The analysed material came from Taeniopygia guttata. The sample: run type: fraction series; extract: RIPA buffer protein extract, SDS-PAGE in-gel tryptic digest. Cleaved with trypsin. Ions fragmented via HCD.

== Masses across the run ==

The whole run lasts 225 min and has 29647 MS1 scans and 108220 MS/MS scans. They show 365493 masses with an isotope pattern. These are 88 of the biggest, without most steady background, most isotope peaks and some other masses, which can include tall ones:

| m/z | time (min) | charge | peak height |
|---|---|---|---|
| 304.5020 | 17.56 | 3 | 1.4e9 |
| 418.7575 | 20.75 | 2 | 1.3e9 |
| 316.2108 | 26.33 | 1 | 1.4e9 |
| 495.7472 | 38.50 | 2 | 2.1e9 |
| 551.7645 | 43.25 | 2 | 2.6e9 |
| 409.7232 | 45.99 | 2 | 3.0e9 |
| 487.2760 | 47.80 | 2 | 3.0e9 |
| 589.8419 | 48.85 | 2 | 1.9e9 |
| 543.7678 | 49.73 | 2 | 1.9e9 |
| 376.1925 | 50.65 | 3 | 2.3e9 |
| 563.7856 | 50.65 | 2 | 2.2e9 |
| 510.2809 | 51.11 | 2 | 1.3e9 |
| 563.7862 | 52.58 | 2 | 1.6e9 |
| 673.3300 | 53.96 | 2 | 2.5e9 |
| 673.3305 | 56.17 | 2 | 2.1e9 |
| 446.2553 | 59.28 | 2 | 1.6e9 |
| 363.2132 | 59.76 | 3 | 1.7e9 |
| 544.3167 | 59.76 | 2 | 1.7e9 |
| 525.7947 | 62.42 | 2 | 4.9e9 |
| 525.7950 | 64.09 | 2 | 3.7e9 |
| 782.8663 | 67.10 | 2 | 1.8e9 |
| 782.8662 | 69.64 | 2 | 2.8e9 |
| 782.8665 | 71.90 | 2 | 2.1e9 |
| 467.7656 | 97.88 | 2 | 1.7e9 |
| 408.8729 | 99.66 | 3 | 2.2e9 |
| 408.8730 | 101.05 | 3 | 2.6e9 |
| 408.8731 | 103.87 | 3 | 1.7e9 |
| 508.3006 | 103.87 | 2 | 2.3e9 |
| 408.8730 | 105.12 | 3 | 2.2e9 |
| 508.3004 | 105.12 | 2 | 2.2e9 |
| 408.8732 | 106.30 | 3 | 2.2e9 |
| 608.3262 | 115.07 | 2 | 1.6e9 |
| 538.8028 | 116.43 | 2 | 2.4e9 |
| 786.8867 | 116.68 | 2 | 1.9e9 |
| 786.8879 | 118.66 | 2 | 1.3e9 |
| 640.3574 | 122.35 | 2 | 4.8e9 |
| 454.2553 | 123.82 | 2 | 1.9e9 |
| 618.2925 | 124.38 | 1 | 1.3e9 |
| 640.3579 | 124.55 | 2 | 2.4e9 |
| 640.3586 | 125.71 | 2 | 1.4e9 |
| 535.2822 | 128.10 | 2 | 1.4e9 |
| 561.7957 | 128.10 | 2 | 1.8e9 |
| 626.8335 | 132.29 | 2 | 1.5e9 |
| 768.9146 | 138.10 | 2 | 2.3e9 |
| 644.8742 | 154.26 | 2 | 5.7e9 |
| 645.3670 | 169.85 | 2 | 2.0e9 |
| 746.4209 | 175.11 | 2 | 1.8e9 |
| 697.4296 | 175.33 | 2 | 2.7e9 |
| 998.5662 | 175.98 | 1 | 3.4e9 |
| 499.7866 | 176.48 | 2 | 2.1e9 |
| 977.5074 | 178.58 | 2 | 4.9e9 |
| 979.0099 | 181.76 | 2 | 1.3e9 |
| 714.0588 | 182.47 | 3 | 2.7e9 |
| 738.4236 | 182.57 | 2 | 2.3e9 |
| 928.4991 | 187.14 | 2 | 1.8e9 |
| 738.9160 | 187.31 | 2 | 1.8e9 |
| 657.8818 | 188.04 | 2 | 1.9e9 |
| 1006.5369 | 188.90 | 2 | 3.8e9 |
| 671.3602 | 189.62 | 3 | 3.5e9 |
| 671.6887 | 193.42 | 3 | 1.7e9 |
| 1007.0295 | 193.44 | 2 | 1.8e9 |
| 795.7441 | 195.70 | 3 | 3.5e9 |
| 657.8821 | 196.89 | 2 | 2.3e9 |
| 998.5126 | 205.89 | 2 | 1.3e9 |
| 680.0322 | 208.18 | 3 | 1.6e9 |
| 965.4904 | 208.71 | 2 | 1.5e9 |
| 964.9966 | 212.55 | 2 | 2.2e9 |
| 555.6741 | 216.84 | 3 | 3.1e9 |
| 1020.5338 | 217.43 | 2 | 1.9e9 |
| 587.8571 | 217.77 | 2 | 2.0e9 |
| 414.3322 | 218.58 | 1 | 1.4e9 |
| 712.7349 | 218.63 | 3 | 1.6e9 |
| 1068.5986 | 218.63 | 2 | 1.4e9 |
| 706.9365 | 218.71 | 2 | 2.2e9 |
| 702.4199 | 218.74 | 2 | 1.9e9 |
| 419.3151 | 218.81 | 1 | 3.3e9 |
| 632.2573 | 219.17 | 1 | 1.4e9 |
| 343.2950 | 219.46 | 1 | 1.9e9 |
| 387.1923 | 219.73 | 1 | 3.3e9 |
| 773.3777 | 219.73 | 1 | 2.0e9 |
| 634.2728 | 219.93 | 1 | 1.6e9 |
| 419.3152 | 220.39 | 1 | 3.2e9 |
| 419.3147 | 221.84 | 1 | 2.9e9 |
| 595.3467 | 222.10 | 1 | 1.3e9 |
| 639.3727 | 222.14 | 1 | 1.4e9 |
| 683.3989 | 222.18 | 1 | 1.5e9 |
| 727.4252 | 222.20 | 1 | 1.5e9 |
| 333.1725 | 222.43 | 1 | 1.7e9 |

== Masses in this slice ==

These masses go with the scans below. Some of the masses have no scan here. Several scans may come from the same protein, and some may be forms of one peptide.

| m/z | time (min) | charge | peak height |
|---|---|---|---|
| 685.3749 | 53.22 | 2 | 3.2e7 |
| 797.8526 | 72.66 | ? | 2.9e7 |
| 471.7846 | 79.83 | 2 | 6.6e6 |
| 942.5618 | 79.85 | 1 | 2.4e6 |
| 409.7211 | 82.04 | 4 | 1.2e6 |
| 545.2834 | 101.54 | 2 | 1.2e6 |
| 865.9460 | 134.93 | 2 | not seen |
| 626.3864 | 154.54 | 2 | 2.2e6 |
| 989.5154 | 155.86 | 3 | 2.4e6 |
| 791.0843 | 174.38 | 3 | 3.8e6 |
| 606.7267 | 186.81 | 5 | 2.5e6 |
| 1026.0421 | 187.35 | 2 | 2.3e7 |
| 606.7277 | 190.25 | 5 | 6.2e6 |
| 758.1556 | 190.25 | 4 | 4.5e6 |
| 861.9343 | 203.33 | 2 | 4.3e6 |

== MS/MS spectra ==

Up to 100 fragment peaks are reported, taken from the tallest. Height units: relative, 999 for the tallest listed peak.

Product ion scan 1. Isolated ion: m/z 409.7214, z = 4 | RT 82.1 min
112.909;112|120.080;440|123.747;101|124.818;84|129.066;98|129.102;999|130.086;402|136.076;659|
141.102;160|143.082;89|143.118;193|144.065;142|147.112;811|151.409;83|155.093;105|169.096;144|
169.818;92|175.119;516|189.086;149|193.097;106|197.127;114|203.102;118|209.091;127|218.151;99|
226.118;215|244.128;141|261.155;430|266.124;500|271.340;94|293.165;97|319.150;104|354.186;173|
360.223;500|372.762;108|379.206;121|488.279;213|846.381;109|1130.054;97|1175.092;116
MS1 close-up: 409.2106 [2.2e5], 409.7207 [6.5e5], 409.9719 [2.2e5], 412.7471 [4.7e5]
Labelled peaks: nothing assigned
Candidate sequences: no confident match

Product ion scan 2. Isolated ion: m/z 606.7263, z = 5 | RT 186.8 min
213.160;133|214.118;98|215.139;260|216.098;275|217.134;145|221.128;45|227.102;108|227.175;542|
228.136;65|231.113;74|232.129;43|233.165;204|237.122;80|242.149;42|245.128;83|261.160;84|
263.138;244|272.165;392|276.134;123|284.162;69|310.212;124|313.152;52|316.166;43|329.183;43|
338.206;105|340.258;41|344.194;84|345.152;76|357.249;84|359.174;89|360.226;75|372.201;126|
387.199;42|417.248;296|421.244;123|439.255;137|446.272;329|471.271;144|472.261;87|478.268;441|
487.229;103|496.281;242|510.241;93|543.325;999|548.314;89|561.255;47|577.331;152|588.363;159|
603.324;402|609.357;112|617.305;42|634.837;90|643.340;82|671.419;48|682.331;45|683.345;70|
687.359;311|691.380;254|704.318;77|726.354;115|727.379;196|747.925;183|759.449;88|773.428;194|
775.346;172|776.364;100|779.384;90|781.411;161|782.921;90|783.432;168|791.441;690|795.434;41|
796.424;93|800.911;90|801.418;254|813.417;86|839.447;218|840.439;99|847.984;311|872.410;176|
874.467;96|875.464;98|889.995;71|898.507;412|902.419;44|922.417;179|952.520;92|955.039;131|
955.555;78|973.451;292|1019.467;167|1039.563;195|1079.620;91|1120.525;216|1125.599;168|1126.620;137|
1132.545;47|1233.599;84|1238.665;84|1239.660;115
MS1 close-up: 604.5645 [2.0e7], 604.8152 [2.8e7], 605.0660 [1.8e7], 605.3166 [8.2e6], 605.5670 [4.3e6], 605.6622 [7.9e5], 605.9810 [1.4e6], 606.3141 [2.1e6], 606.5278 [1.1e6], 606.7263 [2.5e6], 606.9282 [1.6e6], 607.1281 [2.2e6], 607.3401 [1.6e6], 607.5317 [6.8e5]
Labelled peaks:
y4 446.27
y5 +P 543.33
y5²⁺ 272.17
y6 +K 671.42
y9²⁺ +RYY 577.33
y10²⁺ +D 634.84
y11²⁺ +L 691.38
y12²⁺ +I 747.93
y13²⁺ +S 791.44
y14²⁺ +L 847.98
y15²⁺ +T 898.51
y16²⁺ +L 955.04
b7 682.33
b9 +YG 902.42
b10 +A 973.45
b10²⁺ 487.23
b11 +F 1120.53
b12 +L 1233.60
b12²⁺ 617.31
y13-NH3²⁺ 782.92
y15-NH3²⁺ 890.00
internal GAF 276.13
internal PFA 316.17
internal PFAA 387.20
Candidate sequences:
1. TPFAAHGYGAFLTLSILDRYYKPGITR isolated at M+1 (99%)

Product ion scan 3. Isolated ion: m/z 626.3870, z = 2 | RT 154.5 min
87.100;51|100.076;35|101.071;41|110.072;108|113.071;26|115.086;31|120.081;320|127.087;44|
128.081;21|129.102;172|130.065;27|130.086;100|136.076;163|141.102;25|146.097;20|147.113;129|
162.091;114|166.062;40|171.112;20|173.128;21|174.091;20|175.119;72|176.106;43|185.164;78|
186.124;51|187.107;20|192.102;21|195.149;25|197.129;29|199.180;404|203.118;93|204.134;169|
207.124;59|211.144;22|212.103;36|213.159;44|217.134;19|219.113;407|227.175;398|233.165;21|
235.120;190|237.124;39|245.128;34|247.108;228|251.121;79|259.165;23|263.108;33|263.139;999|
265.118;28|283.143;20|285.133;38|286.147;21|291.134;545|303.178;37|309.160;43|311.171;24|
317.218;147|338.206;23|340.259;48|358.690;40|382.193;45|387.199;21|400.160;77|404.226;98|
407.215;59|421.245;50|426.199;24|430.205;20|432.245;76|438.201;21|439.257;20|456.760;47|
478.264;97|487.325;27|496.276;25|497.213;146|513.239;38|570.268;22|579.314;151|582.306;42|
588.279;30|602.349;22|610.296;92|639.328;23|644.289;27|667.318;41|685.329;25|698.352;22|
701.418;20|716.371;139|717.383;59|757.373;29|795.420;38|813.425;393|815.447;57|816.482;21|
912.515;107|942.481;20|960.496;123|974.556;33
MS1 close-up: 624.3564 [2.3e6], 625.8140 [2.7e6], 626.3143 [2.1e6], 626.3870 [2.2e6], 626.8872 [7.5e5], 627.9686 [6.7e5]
Labelled peaks:
y1 +K 147.11
y4 +VQL 487.33
y5 +D 602.35
y6 +V 701.42
y8 +PN 912.52
y8²⁺ 456.76
b2 +LI 227.18
b3 +L 340.26
y1-H2O 129.10
y1-NH3 130.09
a2 199.18
Imm-Q 101.07
Candidate sequences:
1. LILPNVDVQLK (99%)

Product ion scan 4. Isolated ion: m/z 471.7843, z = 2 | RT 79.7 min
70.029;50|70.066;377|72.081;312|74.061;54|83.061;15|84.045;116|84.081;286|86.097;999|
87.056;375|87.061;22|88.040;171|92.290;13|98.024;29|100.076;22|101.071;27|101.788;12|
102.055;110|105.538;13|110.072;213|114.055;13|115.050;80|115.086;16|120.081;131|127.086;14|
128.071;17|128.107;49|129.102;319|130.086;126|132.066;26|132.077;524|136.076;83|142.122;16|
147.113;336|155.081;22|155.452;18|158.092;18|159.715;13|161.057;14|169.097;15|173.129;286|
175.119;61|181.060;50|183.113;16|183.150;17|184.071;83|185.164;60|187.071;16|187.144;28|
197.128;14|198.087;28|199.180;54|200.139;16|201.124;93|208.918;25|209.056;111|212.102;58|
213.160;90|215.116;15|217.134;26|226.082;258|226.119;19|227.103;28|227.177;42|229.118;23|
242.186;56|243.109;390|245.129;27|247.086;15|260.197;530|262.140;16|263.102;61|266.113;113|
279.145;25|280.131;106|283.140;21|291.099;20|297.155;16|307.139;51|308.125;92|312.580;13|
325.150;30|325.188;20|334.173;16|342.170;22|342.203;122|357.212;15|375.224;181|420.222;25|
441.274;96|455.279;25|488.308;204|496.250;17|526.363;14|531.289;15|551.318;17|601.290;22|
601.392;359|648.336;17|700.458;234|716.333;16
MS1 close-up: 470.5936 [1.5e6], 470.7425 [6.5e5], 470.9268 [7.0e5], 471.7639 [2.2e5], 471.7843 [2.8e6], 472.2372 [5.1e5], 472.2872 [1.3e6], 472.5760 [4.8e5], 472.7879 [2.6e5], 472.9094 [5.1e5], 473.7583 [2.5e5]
Labelled peaks:
y1 +K 147.11
y2 +L 260.20
y3 +D 375.22
y4 +L 488.31
y5 +L 601.39
y6 +V 700.46
b2 +NQ 243.11
y1-H2O 129.10
y1-NH3 130.09
y2-H2O 242.19
y3-H2O 357.21
b2-NH3 226.08
b3-NH3 325.15
b5-NH3 551.32
a1 87.06
a2 215.12
internal VL-CO 185.16
internal LL-CO 199.18
internal LD-CO 201.12
internal VL 213.16
internal LL 227.18
internal LD 229.12
internal LLD 342.20
internal VLLD 441.27
Imm-V 72.08
Imm-Q-NH3 84.05
Imm-K-NH3 84.08
Imm-L/I 86.10
Imm-D 88.04
Imm-Q 101.07
Candidate sequences:
1. NQVLLDLK (99%)

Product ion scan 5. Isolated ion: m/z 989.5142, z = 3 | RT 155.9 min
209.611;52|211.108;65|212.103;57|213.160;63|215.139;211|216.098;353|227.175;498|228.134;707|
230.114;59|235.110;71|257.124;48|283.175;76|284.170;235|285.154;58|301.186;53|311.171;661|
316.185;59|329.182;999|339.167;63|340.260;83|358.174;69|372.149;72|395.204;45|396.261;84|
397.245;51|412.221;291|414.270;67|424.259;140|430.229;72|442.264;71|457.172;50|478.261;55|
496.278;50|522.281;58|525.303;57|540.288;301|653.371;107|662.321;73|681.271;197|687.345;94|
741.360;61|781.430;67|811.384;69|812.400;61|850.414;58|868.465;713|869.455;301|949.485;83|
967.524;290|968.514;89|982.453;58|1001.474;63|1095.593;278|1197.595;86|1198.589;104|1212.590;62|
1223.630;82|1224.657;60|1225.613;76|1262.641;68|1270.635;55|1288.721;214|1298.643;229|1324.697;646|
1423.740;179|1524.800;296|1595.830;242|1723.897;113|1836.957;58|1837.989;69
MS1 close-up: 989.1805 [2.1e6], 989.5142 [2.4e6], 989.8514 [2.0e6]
Labelled peaks:
y2 +HK 284.17
y4 +QQ 540.29
y5 +I 653.37
y6 +Q 781.43
y7 +S 868.47
y8 +V 967.52
y9 +Q 1095.59
y10 +Q 1223.63
y11 +T 1324.70
y12 +V 1423.74
y13 +T 1524.80
y14 +A 1595.83
y15 +Q 1723.90
y16 +L 1836.96
y22²⁺ 1262.64
b2 +IN 228.13
b3 +T 329.18
b4 +L 442.26
b9 1001.47
y3-NH3 395.20
b2-NH3 211.11
b3-H2O 311.17
b4-H2O 424.26
b5-H2O 525.30
b11-NH3 1225.61
a3 301.19
a4 414.27
internal TQ-H2O 212.10
internal TL 215.14
internal NT 216.10
internal TQ 230.11
internal QQ 257.12
internal TLT 316.19
internal QNE 372.15
internal NTLT 430.23
Candidate sequences:
1. INTLTSQNEQLQATVTQQVSQIQQHK isolated at M+1 (90%)
2. INTLTSQN[Deamidated]EQLQATVTQQVSQIQQHK (5%)

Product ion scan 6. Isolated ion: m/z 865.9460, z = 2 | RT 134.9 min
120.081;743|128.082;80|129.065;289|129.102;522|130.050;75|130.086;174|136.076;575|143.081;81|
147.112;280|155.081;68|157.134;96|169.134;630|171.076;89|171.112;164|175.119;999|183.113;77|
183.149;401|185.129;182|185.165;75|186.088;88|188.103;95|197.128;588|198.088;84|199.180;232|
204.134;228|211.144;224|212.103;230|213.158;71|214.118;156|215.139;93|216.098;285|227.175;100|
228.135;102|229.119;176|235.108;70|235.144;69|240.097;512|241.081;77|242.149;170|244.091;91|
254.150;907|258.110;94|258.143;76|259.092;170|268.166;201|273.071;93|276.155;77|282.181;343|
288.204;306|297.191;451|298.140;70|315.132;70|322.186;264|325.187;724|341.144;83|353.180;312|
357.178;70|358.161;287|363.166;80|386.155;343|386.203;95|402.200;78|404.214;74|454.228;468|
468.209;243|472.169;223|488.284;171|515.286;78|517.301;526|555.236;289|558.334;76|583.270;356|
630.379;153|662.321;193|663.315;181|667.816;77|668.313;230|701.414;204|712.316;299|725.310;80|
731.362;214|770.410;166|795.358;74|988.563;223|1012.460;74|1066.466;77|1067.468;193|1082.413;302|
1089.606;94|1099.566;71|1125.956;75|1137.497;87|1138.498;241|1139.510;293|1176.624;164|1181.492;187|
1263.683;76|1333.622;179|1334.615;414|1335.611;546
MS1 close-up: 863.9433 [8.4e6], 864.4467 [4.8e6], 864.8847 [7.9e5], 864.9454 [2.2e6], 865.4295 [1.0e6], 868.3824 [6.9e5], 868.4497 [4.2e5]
Labelled peaks:
y1 +K 147.11
y2 +E 276.16
y3 +Q 404.21
y4 +L 517.30
y5 +I 630.38
y6 +A 701.41
y9 +STV 988.56
y10 +T 1089.61
y11 +S 1176.62
y12 +S 1263.68
b2 +[Gln->pyro-Glu]-QQ 240.10
b3 +L 353.18
b4 +D 468.21
b5 +S 555.24
y1-H2O 129.10
y1-NH3 130.09
y2-H2O 258.14
y3-H2O 386.20
b7-H2O 725.31
b10-H2O 1012.46
a2 212.10
a3 325.19
internal QLD 357.18
Candidate sequences:
1. [Gln->pyro-Glu]-QQLDSSTSTVAILQEK (99%)

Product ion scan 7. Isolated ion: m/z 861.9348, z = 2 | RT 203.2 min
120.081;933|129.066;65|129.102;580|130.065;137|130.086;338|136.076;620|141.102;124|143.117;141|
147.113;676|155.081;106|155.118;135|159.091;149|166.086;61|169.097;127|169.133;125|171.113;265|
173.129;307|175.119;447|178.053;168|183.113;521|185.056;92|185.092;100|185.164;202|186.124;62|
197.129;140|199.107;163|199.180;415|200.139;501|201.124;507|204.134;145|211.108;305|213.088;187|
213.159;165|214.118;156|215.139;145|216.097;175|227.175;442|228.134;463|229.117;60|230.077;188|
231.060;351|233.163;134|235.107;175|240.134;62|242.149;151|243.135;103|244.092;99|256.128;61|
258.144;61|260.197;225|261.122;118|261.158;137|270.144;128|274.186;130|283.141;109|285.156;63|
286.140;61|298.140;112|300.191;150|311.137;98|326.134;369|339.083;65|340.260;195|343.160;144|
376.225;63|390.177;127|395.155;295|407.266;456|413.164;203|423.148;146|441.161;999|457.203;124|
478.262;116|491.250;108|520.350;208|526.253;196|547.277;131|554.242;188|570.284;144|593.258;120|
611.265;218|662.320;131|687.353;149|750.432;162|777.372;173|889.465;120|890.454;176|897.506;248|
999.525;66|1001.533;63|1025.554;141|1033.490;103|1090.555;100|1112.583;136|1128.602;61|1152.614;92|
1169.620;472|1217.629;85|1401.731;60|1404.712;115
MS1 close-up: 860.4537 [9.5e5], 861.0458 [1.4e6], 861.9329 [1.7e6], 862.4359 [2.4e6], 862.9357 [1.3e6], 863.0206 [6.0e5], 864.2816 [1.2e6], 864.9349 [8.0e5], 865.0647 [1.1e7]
Labelled peaks:
y1 +K 147.11
y2 +I 260.20
y3 +F 407.27
y4 +I 520.35
y6 +TE 750.43
y7 +F 897.51
y8 +Q 1025.55
y9 +S 1112.58
y10 +G 1169.62
b2 +[Gln->pyro-Glu]-QV 211.11
b3 +D 326.13
b4 +D 441.16
b5 +L 554.24
b6 +G 611.27
y1-H2O 129.10
y1-NH3 130.09
b4-H2O 423.15
b6-H2O 593.26
a2 183.11
a3 298.14
a4 413.16
a5 526.25
internal LGS-H2O 240.13
internal LGS 258.14
internal DLG 286.14
internal FTEI 491.25
Imm-F 120.08
Candidate sequences:
1. [Gln->pyro-Glu]-QVDDLGSQFTEIFIK (99%)

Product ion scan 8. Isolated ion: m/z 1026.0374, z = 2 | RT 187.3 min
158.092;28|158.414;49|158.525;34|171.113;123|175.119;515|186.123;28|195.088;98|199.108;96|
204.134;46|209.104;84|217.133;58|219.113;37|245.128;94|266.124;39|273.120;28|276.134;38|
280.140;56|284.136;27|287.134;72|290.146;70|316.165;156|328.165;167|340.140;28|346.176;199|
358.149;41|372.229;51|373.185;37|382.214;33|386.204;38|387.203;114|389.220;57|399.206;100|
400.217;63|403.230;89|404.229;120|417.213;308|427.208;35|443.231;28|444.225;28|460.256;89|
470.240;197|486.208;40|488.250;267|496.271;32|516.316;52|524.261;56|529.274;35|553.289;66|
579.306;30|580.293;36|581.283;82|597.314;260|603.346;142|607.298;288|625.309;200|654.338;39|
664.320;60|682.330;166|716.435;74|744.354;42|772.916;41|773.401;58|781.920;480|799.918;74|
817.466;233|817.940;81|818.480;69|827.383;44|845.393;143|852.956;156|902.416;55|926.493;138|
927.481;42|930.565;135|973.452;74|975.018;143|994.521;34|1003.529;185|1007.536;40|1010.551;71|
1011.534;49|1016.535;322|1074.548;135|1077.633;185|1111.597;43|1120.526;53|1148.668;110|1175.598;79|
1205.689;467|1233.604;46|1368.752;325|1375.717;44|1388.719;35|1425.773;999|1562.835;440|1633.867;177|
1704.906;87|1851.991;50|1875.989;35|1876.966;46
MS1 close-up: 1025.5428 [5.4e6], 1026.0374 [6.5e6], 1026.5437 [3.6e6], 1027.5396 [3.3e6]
Labelled peaks:
y1 +R 175.12
y2 +D 290.15
y3 +L 403.23
y4 +I 516.32
y5 +S 603.35
y6 +L 716.44
y8 +LT 930.57
y9 +F 1077.63
y10 +A 1148.67
y11 +G 1205.69
y12 +Y 1368.75
y13 +G 1425.77
y14 +H 1562.84
y14²⁺ 781.92
y15 +A 1633.87
y16 +A 1704.91
y16²⁺ 852.96
y17 +F 1851.99
y17²⁺ 926.49
y18²⁺ +P 975.02
b2 +TP 199.11
b3 +F 346.18
b4 +A 417.21
b5 +A 488.25
b6 +H 625.31
b7 +G 682.33
b8 +Y 845.39
b9 +G 902.42
b10 +A 973.45
b11 +F 1120.53
b12 +L 1233.60
y1-NH3 158.09
y2-NH3 273.12
y3-NH3 386.20
y14-H2O²⁺ 772.92
y14-NH3²⁺ 773.40
b3-H2O 328.17
b4-H2O 399.21
b5-H2O 470.24
b6-H2O 607.30
b7-H2O 664.32
b8-H2O 827.38
a2 171.11
a4 389.22
a5 460.26
a6 597.31
a7 654.34
precursor-H2O²⁺ 1016.54
internal HG 195.09
internal AH 209.10
internal PF-CO 217.13
internal FA 219.11
internal PF 245.13
internal AHG 266.12
internal GAF 276.13
internal AAH 280.14
internal PFA 316.17
internal HGY 358.15
internal PFAA 387.20
internal FAAH 427.21
internal PFAAH 524.26
internal PFAAHG 581.28
Candidate sequences:
1. TPFAAHGYGAFLTLSILDR isolated at M+1 (99%)

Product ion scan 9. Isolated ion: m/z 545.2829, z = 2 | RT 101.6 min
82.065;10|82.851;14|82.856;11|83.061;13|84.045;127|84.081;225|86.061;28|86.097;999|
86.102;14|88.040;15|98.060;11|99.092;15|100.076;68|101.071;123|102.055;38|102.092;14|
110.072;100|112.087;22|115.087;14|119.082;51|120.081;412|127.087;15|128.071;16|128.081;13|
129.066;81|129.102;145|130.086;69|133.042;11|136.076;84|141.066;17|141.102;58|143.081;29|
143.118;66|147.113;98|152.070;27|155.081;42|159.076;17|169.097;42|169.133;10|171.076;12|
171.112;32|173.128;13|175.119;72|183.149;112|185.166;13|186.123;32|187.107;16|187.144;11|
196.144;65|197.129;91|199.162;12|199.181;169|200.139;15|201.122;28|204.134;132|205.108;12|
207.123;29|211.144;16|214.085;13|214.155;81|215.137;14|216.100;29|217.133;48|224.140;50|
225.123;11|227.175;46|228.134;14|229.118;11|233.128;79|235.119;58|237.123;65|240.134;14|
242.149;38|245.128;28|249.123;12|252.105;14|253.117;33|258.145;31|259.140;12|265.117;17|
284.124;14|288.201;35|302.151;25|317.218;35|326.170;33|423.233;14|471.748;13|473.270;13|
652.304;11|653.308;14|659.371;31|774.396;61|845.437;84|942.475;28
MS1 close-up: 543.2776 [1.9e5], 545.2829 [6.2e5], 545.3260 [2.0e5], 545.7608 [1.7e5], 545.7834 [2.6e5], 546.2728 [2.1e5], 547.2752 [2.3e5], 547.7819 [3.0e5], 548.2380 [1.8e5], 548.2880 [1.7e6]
Labelled peaks:
y1 +R 175.12
y2 +L 288.20
y5 +LEE 659.37
y6 +D 774.40
y7 +A 845.44
y8 +P 942.48
y8²⁺ 471.75
b2 +FP 245.13
a2 217.13
internal PAD 284.12
Imm-E-H2O 84.05
Imm-L/I 86.10
Imm-D 88.04
Imm-E 102.06
Imm-R-NH3 112.09
Imm-F 120.08
Candidate sequences:
1. FPADLEELR (98%)

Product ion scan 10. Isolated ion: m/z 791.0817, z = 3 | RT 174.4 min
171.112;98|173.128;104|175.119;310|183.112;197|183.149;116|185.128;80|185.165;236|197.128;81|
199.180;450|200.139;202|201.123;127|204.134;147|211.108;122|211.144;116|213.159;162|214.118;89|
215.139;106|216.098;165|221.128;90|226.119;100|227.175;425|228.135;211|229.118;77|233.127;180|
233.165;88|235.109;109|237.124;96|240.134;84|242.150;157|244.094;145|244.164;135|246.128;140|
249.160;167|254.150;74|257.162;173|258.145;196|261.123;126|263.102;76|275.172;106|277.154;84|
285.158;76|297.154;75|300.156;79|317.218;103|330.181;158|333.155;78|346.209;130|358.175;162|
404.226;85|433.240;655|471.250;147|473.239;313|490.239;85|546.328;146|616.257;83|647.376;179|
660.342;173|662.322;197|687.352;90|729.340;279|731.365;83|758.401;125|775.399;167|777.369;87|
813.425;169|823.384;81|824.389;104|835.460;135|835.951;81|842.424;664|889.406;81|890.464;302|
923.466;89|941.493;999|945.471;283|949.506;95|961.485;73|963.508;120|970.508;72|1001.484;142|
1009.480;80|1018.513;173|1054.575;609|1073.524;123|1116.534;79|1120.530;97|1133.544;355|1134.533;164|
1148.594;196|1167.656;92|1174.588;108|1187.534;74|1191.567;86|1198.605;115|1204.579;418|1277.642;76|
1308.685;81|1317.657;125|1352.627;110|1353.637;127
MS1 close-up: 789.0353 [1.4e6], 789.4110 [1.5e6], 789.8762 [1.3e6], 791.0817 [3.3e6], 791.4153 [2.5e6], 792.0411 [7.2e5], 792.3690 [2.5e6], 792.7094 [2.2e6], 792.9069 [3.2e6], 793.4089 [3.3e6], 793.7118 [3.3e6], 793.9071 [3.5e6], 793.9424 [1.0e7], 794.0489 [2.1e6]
Labelled peaks:
y2 +QK 275.17
y3 +A 346.21
y4 +S 433.24
y5 +I 546.33
y6 +T 647.38
y8 +DQ 890.46
y9 +Q 1018.51
y10 +D 1133.54
y11 +A 1204.58
y12 +L 1317.66
b2 +KE 258.15
b5 +QDD 616.26
b6 +L 729.34
b7 +L 842.42
b8 +V 941.49
b8²⁺ 471.25
b9 +L 1054.58
b10 +L 1167.66
y2-H2O 257.16
y7-NH3 758.40
y9-NH3 1001.48
b2-H2O 240.13
b17-NH3²⁺ 961.49
internal LAD 300.16
Candidate sequences:
1. KEQDDLLVLLADQDQTISAQK (99%)

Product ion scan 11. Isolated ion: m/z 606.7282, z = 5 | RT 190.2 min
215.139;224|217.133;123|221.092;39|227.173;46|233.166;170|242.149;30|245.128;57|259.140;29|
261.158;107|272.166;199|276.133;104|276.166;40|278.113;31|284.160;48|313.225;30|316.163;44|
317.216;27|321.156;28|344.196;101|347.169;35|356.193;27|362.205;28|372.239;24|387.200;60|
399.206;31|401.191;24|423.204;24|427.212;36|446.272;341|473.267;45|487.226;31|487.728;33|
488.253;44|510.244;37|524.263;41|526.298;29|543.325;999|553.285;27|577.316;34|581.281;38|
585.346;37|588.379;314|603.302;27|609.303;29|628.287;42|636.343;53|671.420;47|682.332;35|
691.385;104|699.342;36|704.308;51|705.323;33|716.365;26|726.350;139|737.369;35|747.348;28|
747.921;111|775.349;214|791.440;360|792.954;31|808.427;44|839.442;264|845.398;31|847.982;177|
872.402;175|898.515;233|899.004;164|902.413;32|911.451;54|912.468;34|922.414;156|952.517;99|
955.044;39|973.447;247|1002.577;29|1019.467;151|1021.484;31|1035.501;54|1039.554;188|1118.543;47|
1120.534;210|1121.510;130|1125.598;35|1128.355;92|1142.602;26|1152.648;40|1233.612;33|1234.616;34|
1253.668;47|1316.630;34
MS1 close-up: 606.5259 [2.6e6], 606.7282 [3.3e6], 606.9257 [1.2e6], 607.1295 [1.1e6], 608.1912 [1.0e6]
Labelled peaks:
y2 +TR 276.17
y4 +GI 446.27
y5 +P 543.33
y5²⁺ 272.17
y6 +K 671.42
y11²⁺ 691.39
y12²⁺ +I 747.92
y13²⁺ +S 791.44
y14²⁺ +L 847.98
y15²⁺ +T 898.52
y16²⁺ +L 955.04
b5 488.25
b7 +HG 682.33
b8 +Y 845.40
b8²⁺ 423.20
b9 +G 902.41
b10 +A 973.45
b10²⁺ 487.23
b11 +F 1120.53
b12 +L 1233.61
y2-NH3 259.14
y5-NH3 526.30
b4-H2O 399.21
b13-H2O 1316.63
internal LT 215.14
internal PF-CO 217.13
internal GY 221.09
internal IL 227.17
internal FL-CO 233.17
internal PF 245.13
internal FL 261.16
internal GAF 276.13
internal GYG 278.11
internal PFA 316.16
internal FLT-H2O 344.20
internal FLT 362.21
internal PFAA 387.20
internal FAAH 427.21
internal PFAAH 524.26
internal PFAAHG 581.28
b10²⁺ iso1 487.73
b12 iso1 1234.62
Candidate sequences:
1. TPFAAHGYGAFLTLSILDRYYKPGITR isolated at M+1 (99%)

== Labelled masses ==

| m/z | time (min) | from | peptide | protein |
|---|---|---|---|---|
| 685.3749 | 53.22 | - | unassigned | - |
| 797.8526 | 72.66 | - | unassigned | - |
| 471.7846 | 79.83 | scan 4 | NQVLLDLK | PCBD2 |
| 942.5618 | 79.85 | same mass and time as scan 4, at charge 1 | NQVLLDLK | PCBD2 |
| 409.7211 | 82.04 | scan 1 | unassigned | - |
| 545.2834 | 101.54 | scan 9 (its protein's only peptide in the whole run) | FPADLEELR | VTT domain-containing protein (B5G1B1) (rests on one peptide) |
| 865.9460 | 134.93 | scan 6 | [Gln->pyro-Glu]-QQLDSSTSTVAILQEK | USO1 |
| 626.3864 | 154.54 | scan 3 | LILPNVDVQLK | IDH2 |
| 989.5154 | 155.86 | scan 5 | INTLTSQNEQLQATVTQQVSQIQQHK isolated at M+1 | USO1 |
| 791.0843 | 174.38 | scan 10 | KEQDDLLVLLADQDQTISAQK | USO1 |
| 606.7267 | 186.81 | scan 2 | TPFAAHGYGAFLTLSILDRYYKPGITR isolated at M+1 | PSMB2 |
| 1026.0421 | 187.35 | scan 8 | TPFAAHGYGAFLTLSILDR isolated at M+1 | PSMB2 |
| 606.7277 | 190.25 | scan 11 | TPFAAHGYGAFLTLSILDRYYKPGITR isolated at M+1 | PSMB2 |
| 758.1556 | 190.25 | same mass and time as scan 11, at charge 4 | TPFAAHGYGAFLTLSILDRYYKPGITR isolated at M+1 | PSMB2 |
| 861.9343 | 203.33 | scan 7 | [Gln->pyro-Glu]-QVDDLGSQFTEIFIK | USO1 |

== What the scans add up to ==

- Scans 2, 8 and 11: 2 peptides of Proteasome subunit beta (PSMB2, H0YTV4). These scans cover residues 127-153 of its 201 residues.
- Scans 5, 6, 7 and 10: 4 peptides of General vesicular transport factor p115 (USO1, A0A674HMM8). These scans cover residues 14-28, 582-607, 779-794 and 807-827 of its 870 residues.